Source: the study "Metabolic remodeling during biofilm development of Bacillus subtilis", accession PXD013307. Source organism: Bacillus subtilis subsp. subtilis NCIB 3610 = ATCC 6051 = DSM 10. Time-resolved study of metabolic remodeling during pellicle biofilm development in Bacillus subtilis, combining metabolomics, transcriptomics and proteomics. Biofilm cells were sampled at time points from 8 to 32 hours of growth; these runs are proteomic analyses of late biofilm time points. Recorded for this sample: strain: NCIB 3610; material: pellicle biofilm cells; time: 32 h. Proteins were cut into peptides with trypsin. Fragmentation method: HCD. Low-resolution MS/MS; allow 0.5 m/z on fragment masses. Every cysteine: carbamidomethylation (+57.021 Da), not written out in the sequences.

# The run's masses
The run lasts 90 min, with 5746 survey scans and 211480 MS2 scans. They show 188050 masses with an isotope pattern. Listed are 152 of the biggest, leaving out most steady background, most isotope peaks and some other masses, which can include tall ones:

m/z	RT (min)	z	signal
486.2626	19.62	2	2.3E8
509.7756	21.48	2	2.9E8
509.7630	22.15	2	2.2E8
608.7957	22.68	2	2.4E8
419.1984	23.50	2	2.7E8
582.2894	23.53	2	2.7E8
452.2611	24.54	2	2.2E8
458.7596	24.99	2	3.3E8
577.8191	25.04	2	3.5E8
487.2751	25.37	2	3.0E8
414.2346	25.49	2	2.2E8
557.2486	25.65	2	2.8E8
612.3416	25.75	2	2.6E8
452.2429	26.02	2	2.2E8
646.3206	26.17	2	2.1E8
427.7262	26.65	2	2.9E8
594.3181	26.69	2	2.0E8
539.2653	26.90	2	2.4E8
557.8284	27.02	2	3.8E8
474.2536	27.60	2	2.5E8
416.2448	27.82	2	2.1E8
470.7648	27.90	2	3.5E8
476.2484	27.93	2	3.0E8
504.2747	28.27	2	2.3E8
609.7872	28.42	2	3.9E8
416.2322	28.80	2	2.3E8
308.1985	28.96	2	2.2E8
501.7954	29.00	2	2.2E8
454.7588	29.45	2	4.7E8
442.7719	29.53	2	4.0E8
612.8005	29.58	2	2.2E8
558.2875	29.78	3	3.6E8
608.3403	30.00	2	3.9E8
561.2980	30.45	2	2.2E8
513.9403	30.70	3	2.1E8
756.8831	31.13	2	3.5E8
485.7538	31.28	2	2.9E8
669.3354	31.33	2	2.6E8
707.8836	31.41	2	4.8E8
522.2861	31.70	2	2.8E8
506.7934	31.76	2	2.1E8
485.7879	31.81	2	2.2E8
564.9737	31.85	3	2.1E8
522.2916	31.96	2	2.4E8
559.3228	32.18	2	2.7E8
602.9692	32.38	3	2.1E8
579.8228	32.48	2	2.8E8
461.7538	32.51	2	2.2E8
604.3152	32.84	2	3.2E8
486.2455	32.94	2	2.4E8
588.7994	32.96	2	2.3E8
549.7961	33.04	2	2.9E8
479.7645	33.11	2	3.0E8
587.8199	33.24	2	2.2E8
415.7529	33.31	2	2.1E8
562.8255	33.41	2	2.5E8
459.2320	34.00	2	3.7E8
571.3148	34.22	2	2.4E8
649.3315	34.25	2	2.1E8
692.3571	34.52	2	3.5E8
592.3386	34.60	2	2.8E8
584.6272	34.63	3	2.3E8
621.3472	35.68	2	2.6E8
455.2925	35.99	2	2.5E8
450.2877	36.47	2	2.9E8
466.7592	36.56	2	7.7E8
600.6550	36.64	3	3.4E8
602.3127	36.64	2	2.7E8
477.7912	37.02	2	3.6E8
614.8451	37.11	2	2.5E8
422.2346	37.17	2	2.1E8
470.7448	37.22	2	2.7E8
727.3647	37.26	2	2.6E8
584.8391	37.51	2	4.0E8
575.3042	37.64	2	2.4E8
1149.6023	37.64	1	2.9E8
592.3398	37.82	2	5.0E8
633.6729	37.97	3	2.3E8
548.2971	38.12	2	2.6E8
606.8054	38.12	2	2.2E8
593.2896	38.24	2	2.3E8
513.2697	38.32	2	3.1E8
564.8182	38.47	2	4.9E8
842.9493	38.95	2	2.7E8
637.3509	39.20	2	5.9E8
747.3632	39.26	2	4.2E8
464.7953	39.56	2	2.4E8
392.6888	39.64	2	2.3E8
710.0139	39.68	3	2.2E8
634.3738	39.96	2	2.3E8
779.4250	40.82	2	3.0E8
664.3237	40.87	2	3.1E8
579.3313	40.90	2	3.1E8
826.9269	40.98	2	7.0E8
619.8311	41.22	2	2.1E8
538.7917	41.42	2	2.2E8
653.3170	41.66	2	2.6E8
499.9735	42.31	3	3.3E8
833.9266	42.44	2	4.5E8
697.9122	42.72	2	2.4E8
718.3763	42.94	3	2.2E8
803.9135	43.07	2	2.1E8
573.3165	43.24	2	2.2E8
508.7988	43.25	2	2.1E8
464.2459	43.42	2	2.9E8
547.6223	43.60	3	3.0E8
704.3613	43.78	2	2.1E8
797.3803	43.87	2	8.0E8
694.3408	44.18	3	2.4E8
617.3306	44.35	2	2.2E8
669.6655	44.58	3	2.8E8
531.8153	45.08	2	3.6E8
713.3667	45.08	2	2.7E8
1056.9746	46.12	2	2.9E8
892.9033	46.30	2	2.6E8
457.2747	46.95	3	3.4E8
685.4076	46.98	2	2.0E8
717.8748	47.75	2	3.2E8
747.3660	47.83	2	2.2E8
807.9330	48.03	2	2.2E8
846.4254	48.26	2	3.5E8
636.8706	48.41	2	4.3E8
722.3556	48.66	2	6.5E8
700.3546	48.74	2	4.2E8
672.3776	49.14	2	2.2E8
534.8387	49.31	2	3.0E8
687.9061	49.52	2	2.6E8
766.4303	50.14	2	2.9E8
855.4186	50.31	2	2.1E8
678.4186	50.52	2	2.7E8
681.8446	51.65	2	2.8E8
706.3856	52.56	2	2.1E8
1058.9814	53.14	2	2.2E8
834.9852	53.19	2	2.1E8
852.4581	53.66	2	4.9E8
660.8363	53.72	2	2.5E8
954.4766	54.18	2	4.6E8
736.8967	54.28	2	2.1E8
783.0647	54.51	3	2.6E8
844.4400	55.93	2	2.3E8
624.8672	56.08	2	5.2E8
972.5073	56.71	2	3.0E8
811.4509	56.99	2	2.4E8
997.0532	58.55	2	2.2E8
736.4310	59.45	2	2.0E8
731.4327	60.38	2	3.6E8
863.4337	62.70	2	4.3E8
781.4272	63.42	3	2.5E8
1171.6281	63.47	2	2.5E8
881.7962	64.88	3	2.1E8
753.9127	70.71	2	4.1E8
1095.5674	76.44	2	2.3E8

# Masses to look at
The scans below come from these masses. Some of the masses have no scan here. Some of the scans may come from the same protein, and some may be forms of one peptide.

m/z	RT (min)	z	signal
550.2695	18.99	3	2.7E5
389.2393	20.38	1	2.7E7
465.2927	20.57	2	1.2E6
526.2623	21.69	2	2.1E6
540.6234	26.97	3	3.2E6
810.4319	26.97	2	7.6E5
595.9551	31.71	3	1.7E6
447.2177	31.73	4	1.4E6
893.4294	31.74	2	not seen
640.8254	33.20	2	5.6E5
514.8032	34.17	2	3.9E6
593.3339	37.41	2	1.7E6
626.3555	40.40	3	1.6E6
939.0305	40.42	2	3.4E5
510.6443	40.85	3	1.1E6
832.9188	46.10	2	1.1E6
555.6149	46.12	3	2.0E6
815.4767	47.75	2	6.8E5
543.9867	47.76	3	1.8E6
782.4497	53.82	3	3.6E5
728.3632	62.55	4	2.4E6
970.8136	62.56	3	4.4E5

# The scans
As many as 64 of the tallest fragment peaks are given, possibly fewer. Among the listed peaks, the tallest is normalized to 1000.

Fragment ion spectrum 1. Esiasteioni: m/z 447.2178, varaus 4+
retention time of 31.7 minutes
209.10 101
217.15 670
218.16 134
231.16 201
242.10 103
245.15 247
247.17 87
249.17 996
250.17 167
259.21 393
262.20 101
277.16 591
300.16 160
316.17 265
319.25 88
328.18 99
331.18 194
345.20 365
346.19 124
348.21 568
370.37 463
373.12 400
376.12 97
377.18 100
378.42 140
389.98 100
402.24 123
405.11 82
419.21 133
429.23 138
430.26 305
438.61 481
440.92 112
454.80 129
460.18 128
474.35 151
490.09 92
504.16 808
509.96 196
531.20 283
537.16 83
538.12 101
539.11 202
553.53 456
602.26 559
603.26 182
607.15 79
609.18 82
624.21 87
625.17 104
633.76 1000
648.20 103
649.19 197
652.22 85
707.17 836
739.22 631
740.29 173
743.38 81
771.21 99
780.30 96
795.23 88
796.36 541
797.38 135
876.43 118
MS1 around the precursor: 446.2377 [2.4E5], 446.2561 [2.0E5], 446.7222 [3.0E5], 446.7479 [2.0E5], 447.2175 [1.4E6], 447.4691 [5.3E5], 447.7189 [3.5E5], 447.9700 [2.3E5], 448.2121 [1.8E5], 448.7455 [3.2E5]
Ion assignments:
- 249.17: a2+
- 277.16: b2+
- 328.18: y3-NH3+
- 345.20: y3+
- 370.37: y7++
- 438.61: y8++
- 460.18: y4+
- 474.35: y9++
- 509.96: y10++
- 531.20: y5+
- 553.53: y11++
- 602.26: y6+
- 603.26: y6+ iso1
- 633.76: y12++
- 707.17: y13++
- 739.22: y7+
- 740.29: y7+ iso1
- 876.43: y8+
Possible identities:
- IYPFCSAAHHAADAVR (prob. 0.99)
Protein: Uncharacterized protein YxeQ (yxeQ, P54956)

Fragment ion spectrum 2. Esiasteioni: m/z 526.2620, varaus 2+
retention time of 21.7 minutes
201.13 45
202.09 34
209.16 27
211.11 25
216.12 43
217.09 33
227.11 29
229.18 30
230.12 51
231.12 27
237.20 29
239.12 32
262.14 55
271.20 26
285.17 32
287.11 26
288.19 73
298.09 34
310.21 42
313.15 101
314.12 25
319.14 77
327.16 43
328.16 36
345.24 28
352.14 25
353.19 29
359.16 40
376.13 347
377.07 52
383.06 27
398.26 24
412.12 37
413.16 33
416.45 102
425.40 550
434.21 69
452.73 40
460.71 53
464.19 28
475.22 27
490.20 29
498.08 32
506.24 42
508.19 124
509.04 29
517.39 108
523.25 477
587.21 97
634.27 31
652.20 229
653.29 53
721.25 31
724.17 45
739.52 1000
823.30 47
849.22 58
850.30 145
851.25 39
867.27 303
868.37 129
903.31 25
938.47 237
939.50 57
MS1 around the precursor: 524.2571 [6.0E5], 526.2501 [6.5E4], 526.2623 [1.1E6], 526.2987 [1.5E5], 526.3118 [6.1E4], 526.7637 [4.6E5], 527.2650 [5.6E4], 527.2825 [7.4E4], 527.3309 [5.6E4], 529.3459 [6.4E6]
Ion assignments:
- 262.14: y2+
- 285.17: a3+
- 313.15: b3+
- 319.14: y3+
- 359.16: y4-NH3+
- 376.13: y4+
- 377.07: y4+ iso1
- 383.06: b4-NH3+
- 425.40: y8-H2O++
- 506.24: y5-NH3+
- 517.39: p-H2O++
- 523.25: y5+
- 634.27: y6-H2O+
- 652.20: y6+
- 653.29: y6+ iso1
- 721.25: y7-H2O+
- 739.52: y7+
- 850.30: y8-NH3+
- 851.25: y8-NH3+ iso1
- 867.27: y8+
- 868.37: y8+ iso1
- 938.47: y9+
- 939.50: y9+ iso1
Possible identities:
- LAQSEFGGSR (prob. 0.99)
Protein: Uncharacterized protein YxeQ (yxeQ, P54956)

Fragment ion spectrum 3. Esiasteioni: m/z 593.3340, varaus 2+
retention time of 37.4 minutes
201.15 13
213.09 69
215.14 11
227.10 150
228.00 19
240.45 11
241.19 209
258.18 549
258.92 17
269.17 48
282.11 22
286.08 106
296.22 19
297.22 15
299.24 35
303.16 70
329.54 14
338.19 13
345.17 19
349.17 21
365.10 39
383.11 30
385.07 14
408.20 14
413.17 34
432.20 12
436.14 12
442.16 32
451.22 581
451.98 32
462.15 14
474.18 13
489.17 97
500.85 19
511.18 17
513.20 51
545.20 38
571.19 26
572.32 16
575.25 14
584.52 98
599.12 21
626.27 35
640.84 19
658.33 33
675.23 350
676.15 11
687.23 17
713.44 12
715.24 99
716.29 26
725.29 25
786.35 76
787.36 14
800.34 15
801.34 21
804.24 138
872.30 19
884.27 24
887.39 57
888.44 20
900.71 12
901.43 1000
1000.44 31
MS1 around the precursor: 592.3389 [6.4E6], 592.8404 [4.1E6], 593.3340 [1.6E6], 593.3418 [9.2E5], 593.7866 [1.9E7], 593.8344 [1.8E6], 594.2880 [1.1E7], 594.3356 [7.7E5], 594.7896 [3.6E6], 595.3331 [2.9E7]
Ion assignments:
- 282.11: b3-NH3+
- 383.11: b4-NH3+
- 545.20: y5+
- 584.52: p-H2O++
- 658.33: y6+
- 715.24: y7+
- 716.29: y7+ iso1
- 786.35: y8+
- 787.36: y8+ iso1
- 887.39: y9+
- 888.44: y9+ iso1
- 1000.44: y10+
Possible identities:
- QGLTAGLAEAVR (prob. 0.90)
Protein: Uncharacterized protein YxeQ (yxeQ, P54956)

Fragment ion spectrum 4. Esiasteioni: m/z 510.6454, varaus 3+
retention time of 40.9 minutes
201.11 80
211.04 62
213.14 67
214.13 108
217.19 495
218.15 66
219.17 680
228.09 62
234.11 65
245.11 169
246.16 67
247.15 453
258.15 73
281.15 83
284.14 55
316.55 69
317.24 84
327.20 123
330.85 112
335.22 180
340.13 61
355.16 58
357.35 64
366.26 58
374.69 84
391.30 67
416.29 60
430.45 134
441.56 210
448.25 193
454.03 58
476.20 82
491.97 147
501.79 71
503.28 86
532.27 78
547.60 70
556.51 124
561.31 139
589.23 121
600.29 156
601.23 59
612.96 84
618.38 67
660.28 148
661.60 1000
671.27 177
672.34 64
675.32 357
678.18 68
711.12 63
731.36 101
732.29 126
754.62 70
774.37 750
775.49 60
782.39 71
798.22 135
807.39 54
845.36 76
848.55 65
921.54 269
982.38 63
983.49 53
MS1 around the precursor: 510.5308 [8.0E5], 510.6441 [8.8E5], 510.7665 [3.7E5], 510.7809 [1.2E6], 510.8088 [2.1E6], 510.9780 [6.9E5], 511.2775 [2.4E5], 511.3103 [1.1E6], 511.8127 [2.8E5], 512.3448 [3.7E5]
Ion assignments:
- 211.04: b2+
- 228.09: y2-H2O+
- 317.24: y3+
- 330.85: b7++
- 366.26: b8++
- 430.45: b9++
- 476.20: b5+
- 556.51: y12++
- 589.23: b6+
- 600.29: y6+
- 601.23: y6+ iso1
- 660.28: b7+ or y14++
- 671.27: y7+
- 672.34: y7+ iso1
- 731.36: b8+
- 782.39: y8-NH3+
Possible identities:
- PLHAGLAAQAGLLAVK (prob. 0.90)
Protein: Uncharacterized protein YxeQ (yxeQ, P54956)

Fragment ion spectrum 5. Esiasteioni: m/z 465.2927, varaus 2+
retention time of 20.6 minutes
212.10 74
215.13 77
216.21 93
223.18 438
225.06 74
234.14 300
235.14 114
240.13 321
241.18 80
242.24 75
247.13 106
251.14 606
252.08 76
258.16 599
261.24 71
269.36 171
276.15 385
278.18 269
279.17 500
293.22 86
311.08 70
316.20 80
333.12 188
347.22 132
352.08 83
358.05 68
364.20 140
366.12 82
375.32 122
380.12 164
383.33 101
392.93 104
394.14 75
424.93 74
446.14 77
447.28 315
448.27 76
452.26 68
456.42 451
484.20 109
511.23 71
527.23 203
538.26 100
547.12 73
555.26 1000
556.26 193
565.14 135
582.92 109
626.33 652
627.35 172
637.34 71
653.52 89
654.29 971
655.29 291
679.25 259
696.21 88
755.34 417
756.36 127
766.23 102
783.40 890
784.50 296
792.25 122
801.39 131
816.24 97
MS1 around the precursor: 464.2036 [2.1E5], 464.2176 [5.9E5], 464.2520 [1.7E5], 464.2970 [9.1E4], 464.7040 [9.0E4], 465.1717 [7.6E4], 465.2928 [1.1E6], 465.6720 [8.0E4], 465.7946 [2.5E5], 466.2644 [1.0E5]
Ion assignments:
- 276.15: y2+
- 358.05: y3-NH3+
- 366.12: b3-NH3+
- 375.32: y3+
- 383.33: b3+
- 446.14: y4+
- 456.42: p-H2O++
- 484.20: b4+
- 538.26: b5-NH3+
- 547.12: y5+
- 555.26: b5+
- 556.26: b5+ iso1
- 637.34: b6-NH3+
- 654.29: b6+
- 655.29: b6+ iso1
- 783.40: b7+
- 784.50: b7+ iso1
Possible identities:
- RIITAVEK (prob. 0.99)
Protein: Uncharacterized protein YxeQ (yxeQ, P54956)

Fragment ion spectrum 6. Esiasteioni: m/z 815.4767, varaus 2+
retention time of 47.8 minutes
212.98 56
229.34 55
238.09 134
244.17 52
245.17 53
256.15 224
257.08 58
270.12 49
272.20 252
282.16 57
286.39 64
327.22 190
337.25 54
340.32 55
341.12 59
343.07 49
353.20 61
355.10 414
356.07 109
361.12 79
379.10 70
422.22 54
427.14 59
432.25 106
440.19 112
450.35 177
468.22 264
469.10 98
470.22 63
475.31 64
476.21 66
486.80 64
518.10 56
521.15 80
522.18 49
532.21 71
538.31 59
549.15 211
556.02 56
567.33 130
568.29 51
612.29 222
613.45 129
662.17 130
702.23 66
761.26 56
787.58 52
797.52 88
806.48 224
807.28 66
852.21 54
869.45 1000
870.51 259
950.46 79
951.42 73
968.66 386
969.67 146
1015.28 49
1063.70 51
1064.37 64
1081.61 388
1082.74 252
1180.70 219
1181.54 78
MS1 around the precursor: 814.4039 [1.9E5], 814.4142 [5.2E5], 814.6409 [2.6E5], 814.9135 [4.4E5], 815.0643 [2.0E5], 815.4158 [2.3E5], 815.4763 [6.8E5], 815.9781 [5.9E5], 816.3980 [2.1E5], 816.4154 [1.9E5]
Ion assignments:
- 361.12: b4-H2O+
- 379.10: b4+
- 422.22: a5+
- 432.25: b5-H2O+
- 450.35: b5+
- 475.31: y5+
- 521.15: a6+
- 549.15: b6+
- 662.17: b7+
- 761.26: b8+
- 806.48: p-H2O++
- 869.45: y9+
- 870.51: y9+ iso1
- 950.46: y10-H2O+
- 968.66: y10+
- 969.67: y10+ iso1
- 1063.70: y11-H2O+
- 1081.61: y11+
- 1082.74: y11+ iso1
- 1180.70: y12+
- 1181.54: y12+ iso1
Possible identities:
- GHPSAVIVPALIASAAR (prob. 0.99)
Protein: Uncharacterized protein YxeQ (yxeQ, P54956)

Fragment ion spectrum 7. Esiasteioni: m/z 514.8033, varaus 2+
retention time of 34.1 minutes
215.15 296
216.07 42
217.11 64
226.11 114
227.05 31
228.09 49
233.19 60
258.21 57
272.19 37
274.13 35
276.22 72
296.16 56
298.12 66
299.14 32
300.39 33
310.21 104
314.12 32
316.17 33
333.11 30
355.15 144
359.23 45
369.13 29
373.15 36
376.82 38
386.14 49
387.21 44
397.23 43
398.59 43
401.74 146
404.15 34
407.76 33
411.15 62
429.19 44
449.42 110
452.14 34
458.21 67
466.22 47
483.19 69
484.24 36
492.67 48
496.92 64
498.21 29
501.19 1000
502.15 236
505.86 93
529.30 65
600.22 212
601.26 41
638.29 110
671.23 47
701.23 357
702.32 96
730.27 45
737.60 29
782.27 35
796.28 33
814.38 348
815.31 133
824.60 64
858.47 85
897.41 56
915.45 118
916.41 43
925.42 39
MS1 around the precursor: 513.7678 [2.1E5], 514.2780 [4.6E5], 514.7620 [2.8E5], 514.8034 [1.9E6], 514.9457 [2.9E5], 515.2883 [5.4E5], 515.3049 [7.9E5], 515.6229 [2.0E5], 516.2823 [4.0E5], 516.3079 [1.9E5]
Ion assignments:
- 215.15: b2+
- 276.22: y2+
- 310.21: b3-H2O+
- 386.14: y3-H2O+
- 404.15: y3+
- 411.15: b4-H2O+
- 429.19: b4+
- 449.42: y8-H2O++
- 483.19: y4-H2O+
- 501.19: y4+
- 502.15: y4+ iso1
- 505.86: p-H2O++
- 600.22: y5+
- 601.26: y5+ iso1
- 701.23: y6+
- 702.32: y6+ iso1
- 814.38: y7+
- 815.31: y7+ iso1
- 897.41: y8-H2O+
- 915.45: y8+
- 916.41: y8+ iso1
Possible identities:
- LTLTVPQEK (prob. 0.99)
Protein: Uncharacterized protein YxeQ (yxeQ, P54956)

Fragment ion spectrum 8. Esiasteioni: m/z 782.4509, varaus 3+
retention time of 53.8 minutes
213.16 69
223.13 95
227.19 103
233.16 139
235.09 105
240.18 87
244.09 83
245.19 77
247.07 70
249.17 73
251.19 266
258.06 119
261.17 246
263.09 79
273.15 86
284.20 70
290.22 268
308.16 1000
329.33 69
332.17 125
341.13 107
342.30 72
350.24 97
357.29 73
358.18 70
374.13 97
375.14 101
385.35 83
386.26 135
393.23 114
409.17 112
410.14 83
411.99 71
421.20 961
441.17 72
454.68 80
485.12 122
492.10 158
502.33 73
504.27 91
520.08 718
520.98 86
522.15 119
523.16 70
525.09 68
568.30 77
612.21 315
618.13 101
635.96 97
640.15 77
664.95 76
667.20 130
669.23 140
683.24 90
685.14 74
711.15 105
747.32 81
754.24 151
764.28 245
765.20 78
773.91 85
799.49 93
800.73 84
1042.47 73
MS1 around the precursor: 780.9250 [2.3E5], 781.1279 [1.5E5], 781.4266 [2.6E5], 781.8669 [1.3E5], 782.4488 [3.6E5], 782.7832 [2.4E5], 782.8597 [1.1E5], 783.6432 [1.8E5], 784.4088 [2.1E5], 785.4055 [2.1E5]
Ion assignments: none made
Possible identities: no confident match

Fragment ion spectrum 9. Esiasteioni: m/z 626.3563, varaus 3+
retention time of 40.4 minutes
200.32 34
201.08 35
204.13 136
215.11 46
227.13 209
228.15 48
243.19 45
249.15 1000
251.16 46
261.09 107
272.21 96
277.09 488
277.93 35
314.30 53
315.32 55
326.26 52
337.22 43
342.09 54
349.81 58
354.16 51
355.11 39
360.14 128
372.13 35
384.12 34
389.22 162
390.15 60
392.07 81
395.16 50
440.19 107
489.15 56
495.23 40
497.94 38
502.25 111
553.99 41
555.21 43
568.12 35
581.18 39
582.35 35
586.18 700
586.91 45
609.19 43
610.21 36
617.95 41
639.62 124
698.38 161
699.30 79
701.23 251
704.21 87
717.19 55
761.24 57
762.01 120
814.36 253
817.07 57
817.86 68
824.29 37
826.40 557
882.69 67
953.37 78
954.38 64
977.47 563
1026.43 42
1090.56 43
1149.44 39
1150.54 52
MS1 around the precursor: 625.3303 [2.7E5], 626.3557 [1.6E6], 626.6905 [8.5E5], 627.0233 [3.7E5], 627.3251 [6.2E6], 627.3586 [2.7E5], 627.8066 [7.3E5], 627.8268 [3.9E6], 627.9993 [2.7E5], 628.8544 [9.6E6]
Ion assignments:
- 204.13: y2+
- 227.13: b2+
- 372.13: y4-NH3+
- 389.22: y4+
- 390.15: y4+ iso1
- 502.25: y5+
- 639.62: y13++
- 698.38: y7+
- 699.30: y7+ iso1
- 704.21: y14++
- 826.40: y16++
- 882.69: y17++
Possible identities:
- LIEDEGGRPLVPVIGQGK (prob. 0.99)
Protein: Uncharacterized protein YxeQ (yxeQ, P54956)

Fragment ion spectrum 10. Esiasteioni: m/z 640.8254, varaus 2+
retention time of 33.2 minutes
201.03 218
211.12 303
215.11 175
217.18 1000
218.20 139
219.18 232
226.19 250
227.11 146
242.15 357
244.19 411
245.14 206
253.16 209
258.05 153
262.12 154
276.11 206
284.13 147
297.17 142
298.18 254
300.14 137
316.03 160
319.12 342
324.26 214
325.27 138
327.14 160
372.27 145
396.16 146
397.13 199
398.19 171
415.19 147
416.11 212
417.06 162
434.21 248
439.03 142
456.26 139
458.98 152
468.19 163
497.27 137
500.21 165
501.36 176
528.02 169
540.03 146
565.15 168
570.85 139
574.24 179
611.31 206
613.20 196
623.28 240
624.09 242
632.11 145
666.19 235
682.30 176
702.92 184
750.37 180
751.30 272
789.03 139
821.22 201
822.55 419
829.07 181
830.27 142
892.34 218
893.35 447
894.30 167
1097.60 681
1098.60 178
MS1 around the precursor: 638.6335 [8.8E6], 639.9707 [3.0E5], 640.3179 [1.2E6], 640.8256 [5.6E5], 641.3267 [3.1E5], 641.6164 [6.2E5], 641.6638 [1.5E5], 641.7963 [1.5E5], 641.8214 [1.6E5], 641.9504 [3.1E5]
Ion assignments:
- 242.15: b3+
- 416.11: y4-H2O+
- 434.21: y4+
- 750.37: y7+
- 821.22: y8+
- 892.34: y9+
Possible identities:
- AIGFAATQSAGMR (prob. 0.90)
Protein: Uncharacterized protein YxeQ (yxeQ, P54956)

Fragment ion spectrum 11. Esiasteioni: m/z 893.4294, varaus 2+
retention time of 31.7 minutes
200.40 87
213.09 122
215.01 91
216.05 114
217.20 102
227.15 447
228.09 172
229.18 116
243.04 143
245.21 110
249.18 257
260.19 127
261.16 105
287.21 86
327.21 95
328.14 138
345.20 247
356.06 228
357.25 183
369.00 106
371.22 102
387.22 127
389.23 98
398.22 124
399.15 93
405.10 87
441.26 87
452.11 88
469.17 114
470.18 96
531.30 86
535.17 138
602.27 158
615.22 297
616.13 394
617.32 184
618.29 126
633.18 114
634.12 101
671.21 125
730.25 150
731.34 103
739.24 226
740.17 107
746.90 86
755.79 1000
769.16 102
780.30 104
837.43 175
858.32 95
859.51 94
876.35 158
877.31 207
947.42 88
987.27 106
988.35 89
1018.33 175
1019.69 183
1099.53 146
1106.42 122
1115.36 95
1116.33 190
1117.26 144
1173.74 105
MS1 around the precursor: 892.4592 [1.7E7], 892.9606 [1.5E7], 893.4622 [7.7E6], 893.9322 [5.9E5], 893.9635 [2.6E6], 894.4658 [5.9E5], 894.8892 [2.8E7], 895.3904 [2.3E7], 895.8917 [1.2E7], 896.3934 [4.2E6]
The same neutral mass as scan 1, in a different charge state and at about the same time. The peaks in common include that scan's y3+, y5+, y6+, y7+ and y8+.
Ion assignments:
- 249.18: a2+
- 327.21: y3-H2O+
- 328.14: y3-NH3+
- 345.20: y3+
- 356.06: b3-H2O+
- 531.30: y5+
- 602.27: y6+
- 633.18: y12++
- 739.24: y7+
- 755.79: y14++
- 858.32: y8-H2O+
- 876.35: y8+
- 947.42: y9+
- 1018.33: y10+
Possible identities:
- IYPFCSAAHHAADAVR (prob. 0.99)
Protein: Uncharacterized protein YxeQ (yxeQ, P54956)

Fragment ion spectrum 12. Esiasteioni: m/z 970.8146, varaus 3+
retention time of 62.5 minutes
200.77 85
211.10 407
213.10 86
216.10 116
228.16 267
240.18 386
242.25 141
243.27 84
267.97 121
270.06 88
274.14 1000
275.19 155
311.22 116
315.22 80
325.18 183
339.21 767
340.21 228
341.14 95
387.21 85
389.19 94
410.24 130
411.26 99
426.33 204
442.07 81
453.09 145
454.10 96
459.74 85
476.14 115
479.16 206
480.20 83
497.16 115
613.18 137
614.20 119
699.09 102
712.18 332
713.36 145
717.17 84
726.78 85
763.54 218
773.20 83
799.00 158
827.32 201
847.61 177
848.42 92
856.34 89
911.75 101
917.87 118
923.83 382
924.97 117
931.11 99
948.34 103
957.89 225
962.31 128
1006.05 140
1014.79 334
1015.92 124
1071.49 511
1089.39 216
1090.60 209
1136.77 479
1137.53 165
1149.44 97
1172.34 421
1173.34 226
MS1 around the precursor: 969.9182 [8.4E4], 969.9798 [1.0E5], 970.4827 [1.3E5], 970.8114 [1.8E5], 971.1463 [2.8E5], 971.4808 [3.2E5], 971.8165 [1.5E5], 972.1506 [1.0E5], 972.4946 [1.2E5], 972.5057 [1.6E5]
Ion assignments:
- 240.18: b3+
- 274.14: y2+
- 325.18: a4+
- 389.19: y3+
- 476.14: y4+
- 613.18: y5+
- 712.18: y6+
- 713.36: y6+ iso1
- 763.54: y13++
- 799.00: y14++
- 827.32: y7+
- 911.75: b18++
- 923.83: y25+++
- 957.89: y17++
- 1014.79: y18++
- 1071.49: y19++
- 1089.39: y9+
- 1136.77: y20++
- 1149.44: b22++
- 1172.34: y21++
Possible identities:
- AAPLQSAMLNGFIAHALDFDDVHSDVR (prob. 0.99)
Protein: Uncharacterized protein YxeQ (yxeQ, P54956)

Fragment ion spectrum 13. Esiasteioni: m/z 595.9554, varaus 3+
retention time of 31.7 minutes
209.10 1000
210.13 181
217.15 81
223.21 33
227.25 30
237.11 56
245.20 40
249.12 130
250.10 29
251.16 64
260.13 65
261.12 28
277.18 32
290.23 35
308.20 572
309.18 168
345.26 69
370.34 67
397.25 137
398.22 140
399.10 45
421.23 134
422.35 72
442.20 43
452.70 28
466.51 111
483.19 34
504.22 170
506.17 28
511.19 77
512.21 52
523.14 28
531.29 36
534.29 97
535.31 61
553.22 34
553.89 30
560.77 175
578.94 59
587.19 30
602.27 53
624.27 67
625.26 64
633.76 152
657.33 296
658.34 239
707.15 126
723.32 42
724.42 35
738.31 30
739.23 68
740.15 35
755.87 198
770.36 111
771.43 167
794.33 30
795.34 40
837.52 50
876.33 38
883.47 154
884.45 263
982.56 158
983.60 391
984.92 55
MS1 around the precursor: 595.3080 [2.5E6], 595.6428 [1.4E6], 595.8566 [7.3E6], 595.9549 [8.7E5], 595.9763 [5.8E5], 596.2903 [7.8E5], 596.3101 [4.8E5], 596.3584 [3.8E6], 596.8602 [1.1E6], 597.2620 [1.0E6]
Same neutral mass as scan 11, in a different charge state and at about the same time. Recurring here: that scan's y3+, y5+, y6+ and y8+.
Ion assignments:
- 249.12: a2+
- 277.18: b2+
- 345.26: y3+
- 442.20: y4-H2O+
- 504.22: y14+++ or b4-NH3+
- 531.29: y5+
- 602.27: y6+
- 633.76: y12++
- 707.15: y13++
- 876.33: y8+
Possible identities:
- IYPFCSAAHHAADAVR (prob. 0.90)
Protein: Uncharacterized protein YxeQ (yxeQ, P54956)

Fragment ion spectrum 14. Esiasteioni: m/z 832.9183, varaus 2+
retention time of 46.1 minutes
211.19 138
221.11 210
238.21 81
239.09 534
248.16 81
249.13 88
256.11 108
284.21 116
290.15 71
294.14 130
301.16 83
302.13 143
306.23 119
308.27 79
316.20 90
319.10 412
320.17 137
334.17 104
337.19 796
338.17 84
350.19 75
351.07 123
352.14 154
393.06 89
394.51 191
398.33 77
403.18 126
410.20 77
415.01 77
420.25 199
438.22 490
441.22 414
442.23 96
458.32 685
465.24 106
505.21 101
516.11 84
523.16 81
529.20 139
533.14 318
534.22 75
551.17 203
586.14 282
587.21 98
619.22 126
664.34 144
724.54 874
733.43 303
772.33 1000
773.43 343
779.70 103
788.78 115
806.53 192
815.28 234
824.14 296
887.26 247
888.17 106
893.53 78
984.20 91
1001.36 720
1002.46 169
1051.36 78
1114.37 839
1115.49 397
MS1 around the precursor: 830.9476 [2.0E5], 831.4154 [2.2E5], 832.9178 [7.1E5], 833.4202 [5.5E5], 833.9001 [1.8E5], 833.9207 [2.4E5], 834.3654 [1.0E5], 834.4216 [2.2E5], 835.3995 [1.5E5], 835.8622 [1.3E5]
Ion assignments:
- 319.10: b3-H2O+
- 337.19: b3+
- 410.20: a4+
- 420.25: b4-H2O+
- 438.22: b4+
- 458.32: y3+
- 523.16: a5+
- 529.20: y4+
- 533.14: b5-H2O+
- 551.17: b5+
- 586.14: y5+
- 587.21: y5+ iso1
- 664.34: b6+
- 733.43: y12++
- 772.33: y6+
- 773.43: y6+ iso1
- 824.14: p-H2O++
- 887.26: y7+
- 888.17: y7+ iso1
- 893.53: b8+
- 1001.36: y8+
- 1002.46: y8+ iso1
- 1051.36: a9+
- 1114.37: y9+
- 1115.49: y9+ iso1
Possible identities:
- AQHTLLNDWGAPWR (prob. 0.99)
Protein: Uncharacterized protein YxeQ (yxeQ, P54956)

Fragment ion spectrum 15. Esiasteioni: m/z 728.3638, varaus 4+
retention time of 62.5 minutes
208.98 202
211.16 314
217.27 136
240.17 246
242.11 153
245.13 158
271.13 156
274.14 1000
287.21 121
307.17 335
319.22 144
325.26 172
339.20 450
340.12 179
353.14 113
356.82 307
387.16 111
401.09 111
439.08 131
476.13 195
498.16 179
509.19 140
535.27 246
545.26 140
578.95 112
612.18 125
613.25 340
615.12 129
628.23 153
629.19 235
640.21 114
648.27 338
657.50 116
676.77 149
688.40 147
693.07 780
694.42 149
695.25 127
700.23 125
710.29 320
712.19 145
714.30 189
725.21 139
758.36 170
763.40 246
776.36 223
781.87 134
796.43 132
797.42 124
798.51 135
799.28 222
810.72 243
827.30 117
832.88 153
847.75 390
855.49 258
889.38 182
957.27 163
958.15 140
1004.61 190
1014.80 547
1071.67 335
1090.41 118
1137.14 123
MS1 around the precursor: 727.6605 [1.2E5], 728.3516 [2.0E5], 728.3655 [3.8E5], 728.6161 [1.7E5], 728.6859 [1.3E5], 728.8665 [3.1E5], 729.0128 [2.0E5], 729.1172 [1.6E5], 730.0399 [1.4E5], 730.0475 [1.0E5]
The same neutral mass as scan 12, in a different charge state and at about the same time. The peaks in common include scan 12's y2+, y4+, y5+, y6+, y7+, y13++, y14++ and y18++.
Ion assignments:
- 240.17: b3+
- 274.14: y2+
- 307.17: y5++
- 353.14: b4+
- 356.82: y6++
- 476.13: y4+
- 545.26: y9++
- 613.25: y5+
- 676.77: y18+++
- 693.07: b14++
- 712.19: y6+
- 763.40: y13++
- 781.87: y21+++
- 799.28: y14++
- 827.30: y7+
- 855.49: y15++ or a9+
- 957.27: y17++
- 1014.80: y18++
Possible identities:
- AAPLQSAMLNGFIAHALDFDDVHSDVR (prob. 0.99)
Protein: Uncharacterized protein YxeQ (yxeQ, P54956)

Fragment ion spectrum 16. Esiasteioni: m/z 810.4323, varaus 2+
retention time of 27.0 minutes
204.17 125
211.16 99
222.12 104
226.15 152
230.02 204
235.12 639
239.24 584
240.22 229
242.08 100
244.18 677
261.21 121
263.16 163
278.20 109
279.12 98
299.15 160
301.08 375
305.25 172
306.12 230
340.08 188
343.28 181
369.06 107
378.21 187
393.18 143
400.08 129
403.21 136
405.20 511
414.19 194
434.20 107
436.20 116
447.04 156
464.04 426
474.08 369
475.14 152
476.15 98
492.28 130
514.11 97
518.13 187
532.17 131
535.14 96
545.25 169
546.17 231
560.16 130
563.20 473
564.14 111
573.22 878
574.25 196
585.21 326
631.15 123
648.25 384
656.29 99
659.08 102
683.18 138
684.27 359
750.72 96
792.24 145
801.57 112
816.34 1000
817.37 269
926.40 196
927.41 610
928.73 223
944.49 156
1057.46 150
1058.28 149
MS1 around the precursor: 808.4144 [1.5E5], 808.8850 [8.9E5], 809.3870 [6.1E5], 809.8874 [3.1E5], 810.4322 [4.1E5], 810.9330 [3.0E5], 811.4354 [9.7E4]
Ion assignments:
- 226.15: y2-H2O+
- 235.12: a2+
- 244.18: y2+
- 263.16: b2+
- 343.28: y3+
- 378.21: b3+
- 414.19: y4+
- 474.08: b4-H2O+
- 492.28: b4+
- 535.14: a5+
- 545.25: b5-H2O+
- 546.17: b5-NH3+
- 563.20: b5+
- 564.14: b5+ iso1
- 648.25: y6+
- 801.57: p-H2O++
- 816.34: y8+
- 817.37: y8+ iso1
- 944.49: y9+
- 1057.46: y10+
Possible identities:
- VYDNAIQPAPHAVPK (prob. 0.99)
Protein: Uncharacterized protein YxeQ (yxeQ, P54956)

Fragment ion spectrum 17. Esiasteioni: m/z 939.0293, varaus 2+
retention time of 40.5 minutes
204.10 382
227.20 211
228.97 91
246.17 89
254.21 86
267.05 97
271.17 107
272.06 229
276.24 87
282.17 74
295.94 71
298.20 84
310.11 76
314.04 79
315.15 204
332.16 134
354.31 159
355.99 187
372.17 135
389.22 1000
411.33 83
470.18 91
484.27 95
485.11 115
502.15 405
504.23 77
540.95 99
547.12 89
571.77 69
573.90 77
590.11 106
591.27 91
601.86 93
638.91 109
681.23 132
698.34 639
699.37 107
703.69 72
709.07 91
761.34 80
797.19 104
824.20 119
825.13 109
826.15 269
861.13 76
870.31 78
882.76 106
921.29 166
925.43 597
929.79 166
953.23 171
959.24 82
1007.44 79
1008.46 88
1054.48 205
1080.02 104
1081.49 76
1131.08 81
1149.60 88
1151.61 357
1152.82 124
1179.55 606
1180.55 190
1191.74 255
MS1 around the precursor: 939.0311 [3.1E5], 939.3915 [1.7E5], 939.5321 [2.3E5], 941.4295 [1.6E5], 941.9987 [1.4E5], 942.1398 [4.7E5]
Same neutral mass as scan 9, at another charge and at about the same time. Shared peaks include that scan's b2+, y2+, y4+, y5+, y7+ and y16++.
Ion assignments:
- 204.10: y2+
- 227.20: b2+
- 314.04: y3-H2O+
- 315.15: y3-NH3+
- 332.16: y3+
- 372.17: y4-NH3+
- 389.22: y4+
- 484.27: y5-H2O+
- 502.15: y5+
- 504.23: y10++
- 698.34: y7+
- 699.37: y7+ iso1
- 761.34: y15++
- 826.15: y16++
- 870.31: b8+
- 1007.44: y10+
- 1151.61: a11+
- 1179.55: b11+
- 1180.55: b11+ iso1
Possible identities:
- LIEDEGGRPLVPVIGQGK (prob. 0.99)
Protein: Uncharacterized protein YxeQ (yxeQ, P54956)

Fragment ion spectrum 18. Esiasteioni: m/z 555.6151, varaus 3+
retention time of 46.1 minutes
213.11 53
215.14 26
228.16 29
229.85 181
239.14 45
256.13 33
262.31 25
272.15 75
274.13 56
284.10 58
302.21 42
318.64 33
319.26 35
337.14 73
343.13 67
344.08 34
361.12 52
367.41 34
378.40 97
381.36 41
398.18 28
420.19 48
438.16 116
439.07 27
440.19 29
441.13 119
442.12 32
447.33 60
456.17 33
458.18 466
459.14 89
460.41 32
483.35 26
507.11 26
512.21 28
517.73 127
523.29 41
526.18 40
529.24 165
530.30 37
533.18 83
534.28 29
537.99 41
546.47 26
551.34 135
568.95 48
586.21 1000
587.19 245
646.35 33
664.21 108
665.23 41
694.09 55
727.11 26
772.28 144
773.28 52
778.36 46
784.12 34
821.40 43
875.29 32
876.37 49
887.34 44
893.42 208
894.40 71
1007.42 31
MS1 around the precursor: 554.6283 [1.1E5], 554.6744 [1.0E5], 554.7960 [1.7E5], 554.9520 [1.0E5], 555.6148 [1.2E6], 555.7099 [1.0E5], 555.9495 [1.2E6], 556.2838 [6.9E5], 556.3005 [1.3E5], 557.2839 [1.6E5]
The same neutral mass as scan 14, at another charge and at about the same time. The peaks in common include scan 14's b5+, b6+, b8+, y3+, y4+, y5+, y6+ and y7+.
Ion assignments:
- 229.85: y3++
- 337.14: b3+
- 343.13: y2-H2O+
- 361.12: y2+
- 420.19: b4-H2O+
- 438.16: b4+
- 439.07: b4+ iso1
- 440.19: y3-H2O+
- 441.13: y3-NH3+
- 442.12: y3-NH3+ iso1
- 447.33: b8++
- 458.18: y3+
- 459.14: y3+ iso1
- 512.21: y4-NH3+
- 529.24: y4+
- 530.30: y4+ iso1
- 533.18: b5-H2O+
- 551.34: b5+
- 586.21: y5+
- 587.19: y5+ iso1
- 646.35: b6-H2O+
- 664.21: b6+
- 665.23: b6+ iso1
- 772.28: y6+
- 773.28: y6+ iso1
- 778.36: b7+
- 887.34: y7+
- 893.42: b8+
- 894.40: b8+ iso1
Possible identities:
- AQHTLLNDWGAPWR (prob. 0.99)
Protein: Uncharacterized protein YxeQ (yxeQ, P54956)

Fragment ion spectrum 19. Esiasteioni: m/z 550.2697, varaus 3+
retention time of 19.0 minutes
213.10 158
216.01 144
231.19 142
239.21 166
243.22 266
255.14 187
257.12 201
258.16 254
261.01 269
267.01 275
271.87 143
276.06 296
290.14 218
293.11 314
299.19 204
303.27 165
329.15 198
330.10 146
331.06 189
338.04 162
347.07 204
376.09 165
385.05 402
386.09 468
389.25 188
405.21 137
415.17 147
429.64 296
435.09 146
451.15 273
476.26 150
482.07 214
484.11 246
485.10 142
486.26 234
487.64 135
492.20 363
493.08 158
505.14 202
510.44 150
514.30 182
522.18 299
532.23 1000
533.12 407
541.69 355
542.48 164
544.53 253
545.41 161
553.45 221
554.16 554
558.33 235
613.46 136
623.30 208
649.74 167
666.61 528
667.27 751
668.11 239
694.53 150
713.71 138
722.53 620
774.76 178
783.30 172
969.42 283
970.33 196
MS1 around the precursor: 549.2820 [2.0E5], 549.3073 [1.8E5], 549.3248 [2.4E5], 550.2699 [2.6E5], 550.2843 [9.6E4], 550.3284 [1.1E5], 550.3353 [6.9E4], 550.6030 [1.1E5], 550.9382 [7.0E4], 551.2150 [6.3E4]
Ion assignments:
- 347.07: y3+
- 484.11: y4+
- 554.16: y10++
- 667.27: y12++
- 783.30: y7+
- 969.42: y9+
- 970.33: y9+ iso1
Possible identities:
- TSQPEHSVDAIHEAK (prob. 0.99)
Protein: Uncharacterized protein YxeQ (yxeQ, P54956)

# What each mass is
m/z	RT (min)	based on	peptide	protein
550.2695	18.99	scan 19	TSQPEHSVDAIHEAK	yxeQ
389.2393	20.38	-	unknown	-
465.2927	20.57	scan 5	RIITAVEK	yxeQ
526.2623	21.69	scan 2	LAQSEFGGSR	yxeQ
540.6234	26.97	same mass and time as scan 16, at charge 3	VYDNAIQPAPHAVPK	yxeQ
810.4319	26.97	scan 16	VYDNAIQPAPHAVPK	yxeQ
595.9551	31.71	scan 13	IYPFCSAAHHAADAVR	yxeQ
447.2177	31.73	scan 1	IYPFCSAAHHAADAVR	yxeQ
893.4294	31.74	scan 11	IYPFCSAAHHAADAVR	yxeQ
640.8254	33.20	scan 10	AIGFAATQSAGMR	yxeQ
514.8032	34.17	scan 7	LTLTVPQEK	yxeQ
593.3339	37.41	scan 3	QGLTAGLAEAVR	yxeQ
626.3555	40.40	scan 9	LIEDEGGRPLVPVIGQGK	yxeQ
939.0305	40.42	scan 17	LIEDEGGRPLVPVIGQGK	yxeQ
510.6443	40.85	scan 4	PLHAGLAAQAGLLAVK	yxeQ
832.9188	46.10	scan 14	AQHTLLNDWGAPWR	yxeQ
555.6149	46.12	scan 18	AQHTLLNDWGAPWR	yxeQ
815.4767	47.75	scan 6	GHPSAVIVPALIASAAR	yxeQ
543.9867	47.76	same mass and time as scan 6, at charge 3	GHPSAVIVPALIASAAR	yxeQ
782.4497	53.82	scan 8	unknown	-
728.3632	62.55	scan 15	AAPLQSAMLNGFIAHALDFDDVHSDVR	yxeQ
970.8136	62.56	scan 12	AAPLQSAMLNGFIAHALDFDDVHSDVR	yxeQ

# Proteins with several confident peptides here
- Scans 1, 2, 3, 4, 5, 6, 7, 9, 10, 11, 12, 13, 14, 15, 16, 17, 18 and 19: 13 peptides of Uncharacterized protein YxeQ (yxeQ, P54956). These scans cover residues 4-30, 55-72, 74-117, 179-191, 200-225, 244-257, 267-282, 362-376, 416-424 and 427-434 of its 445 residues.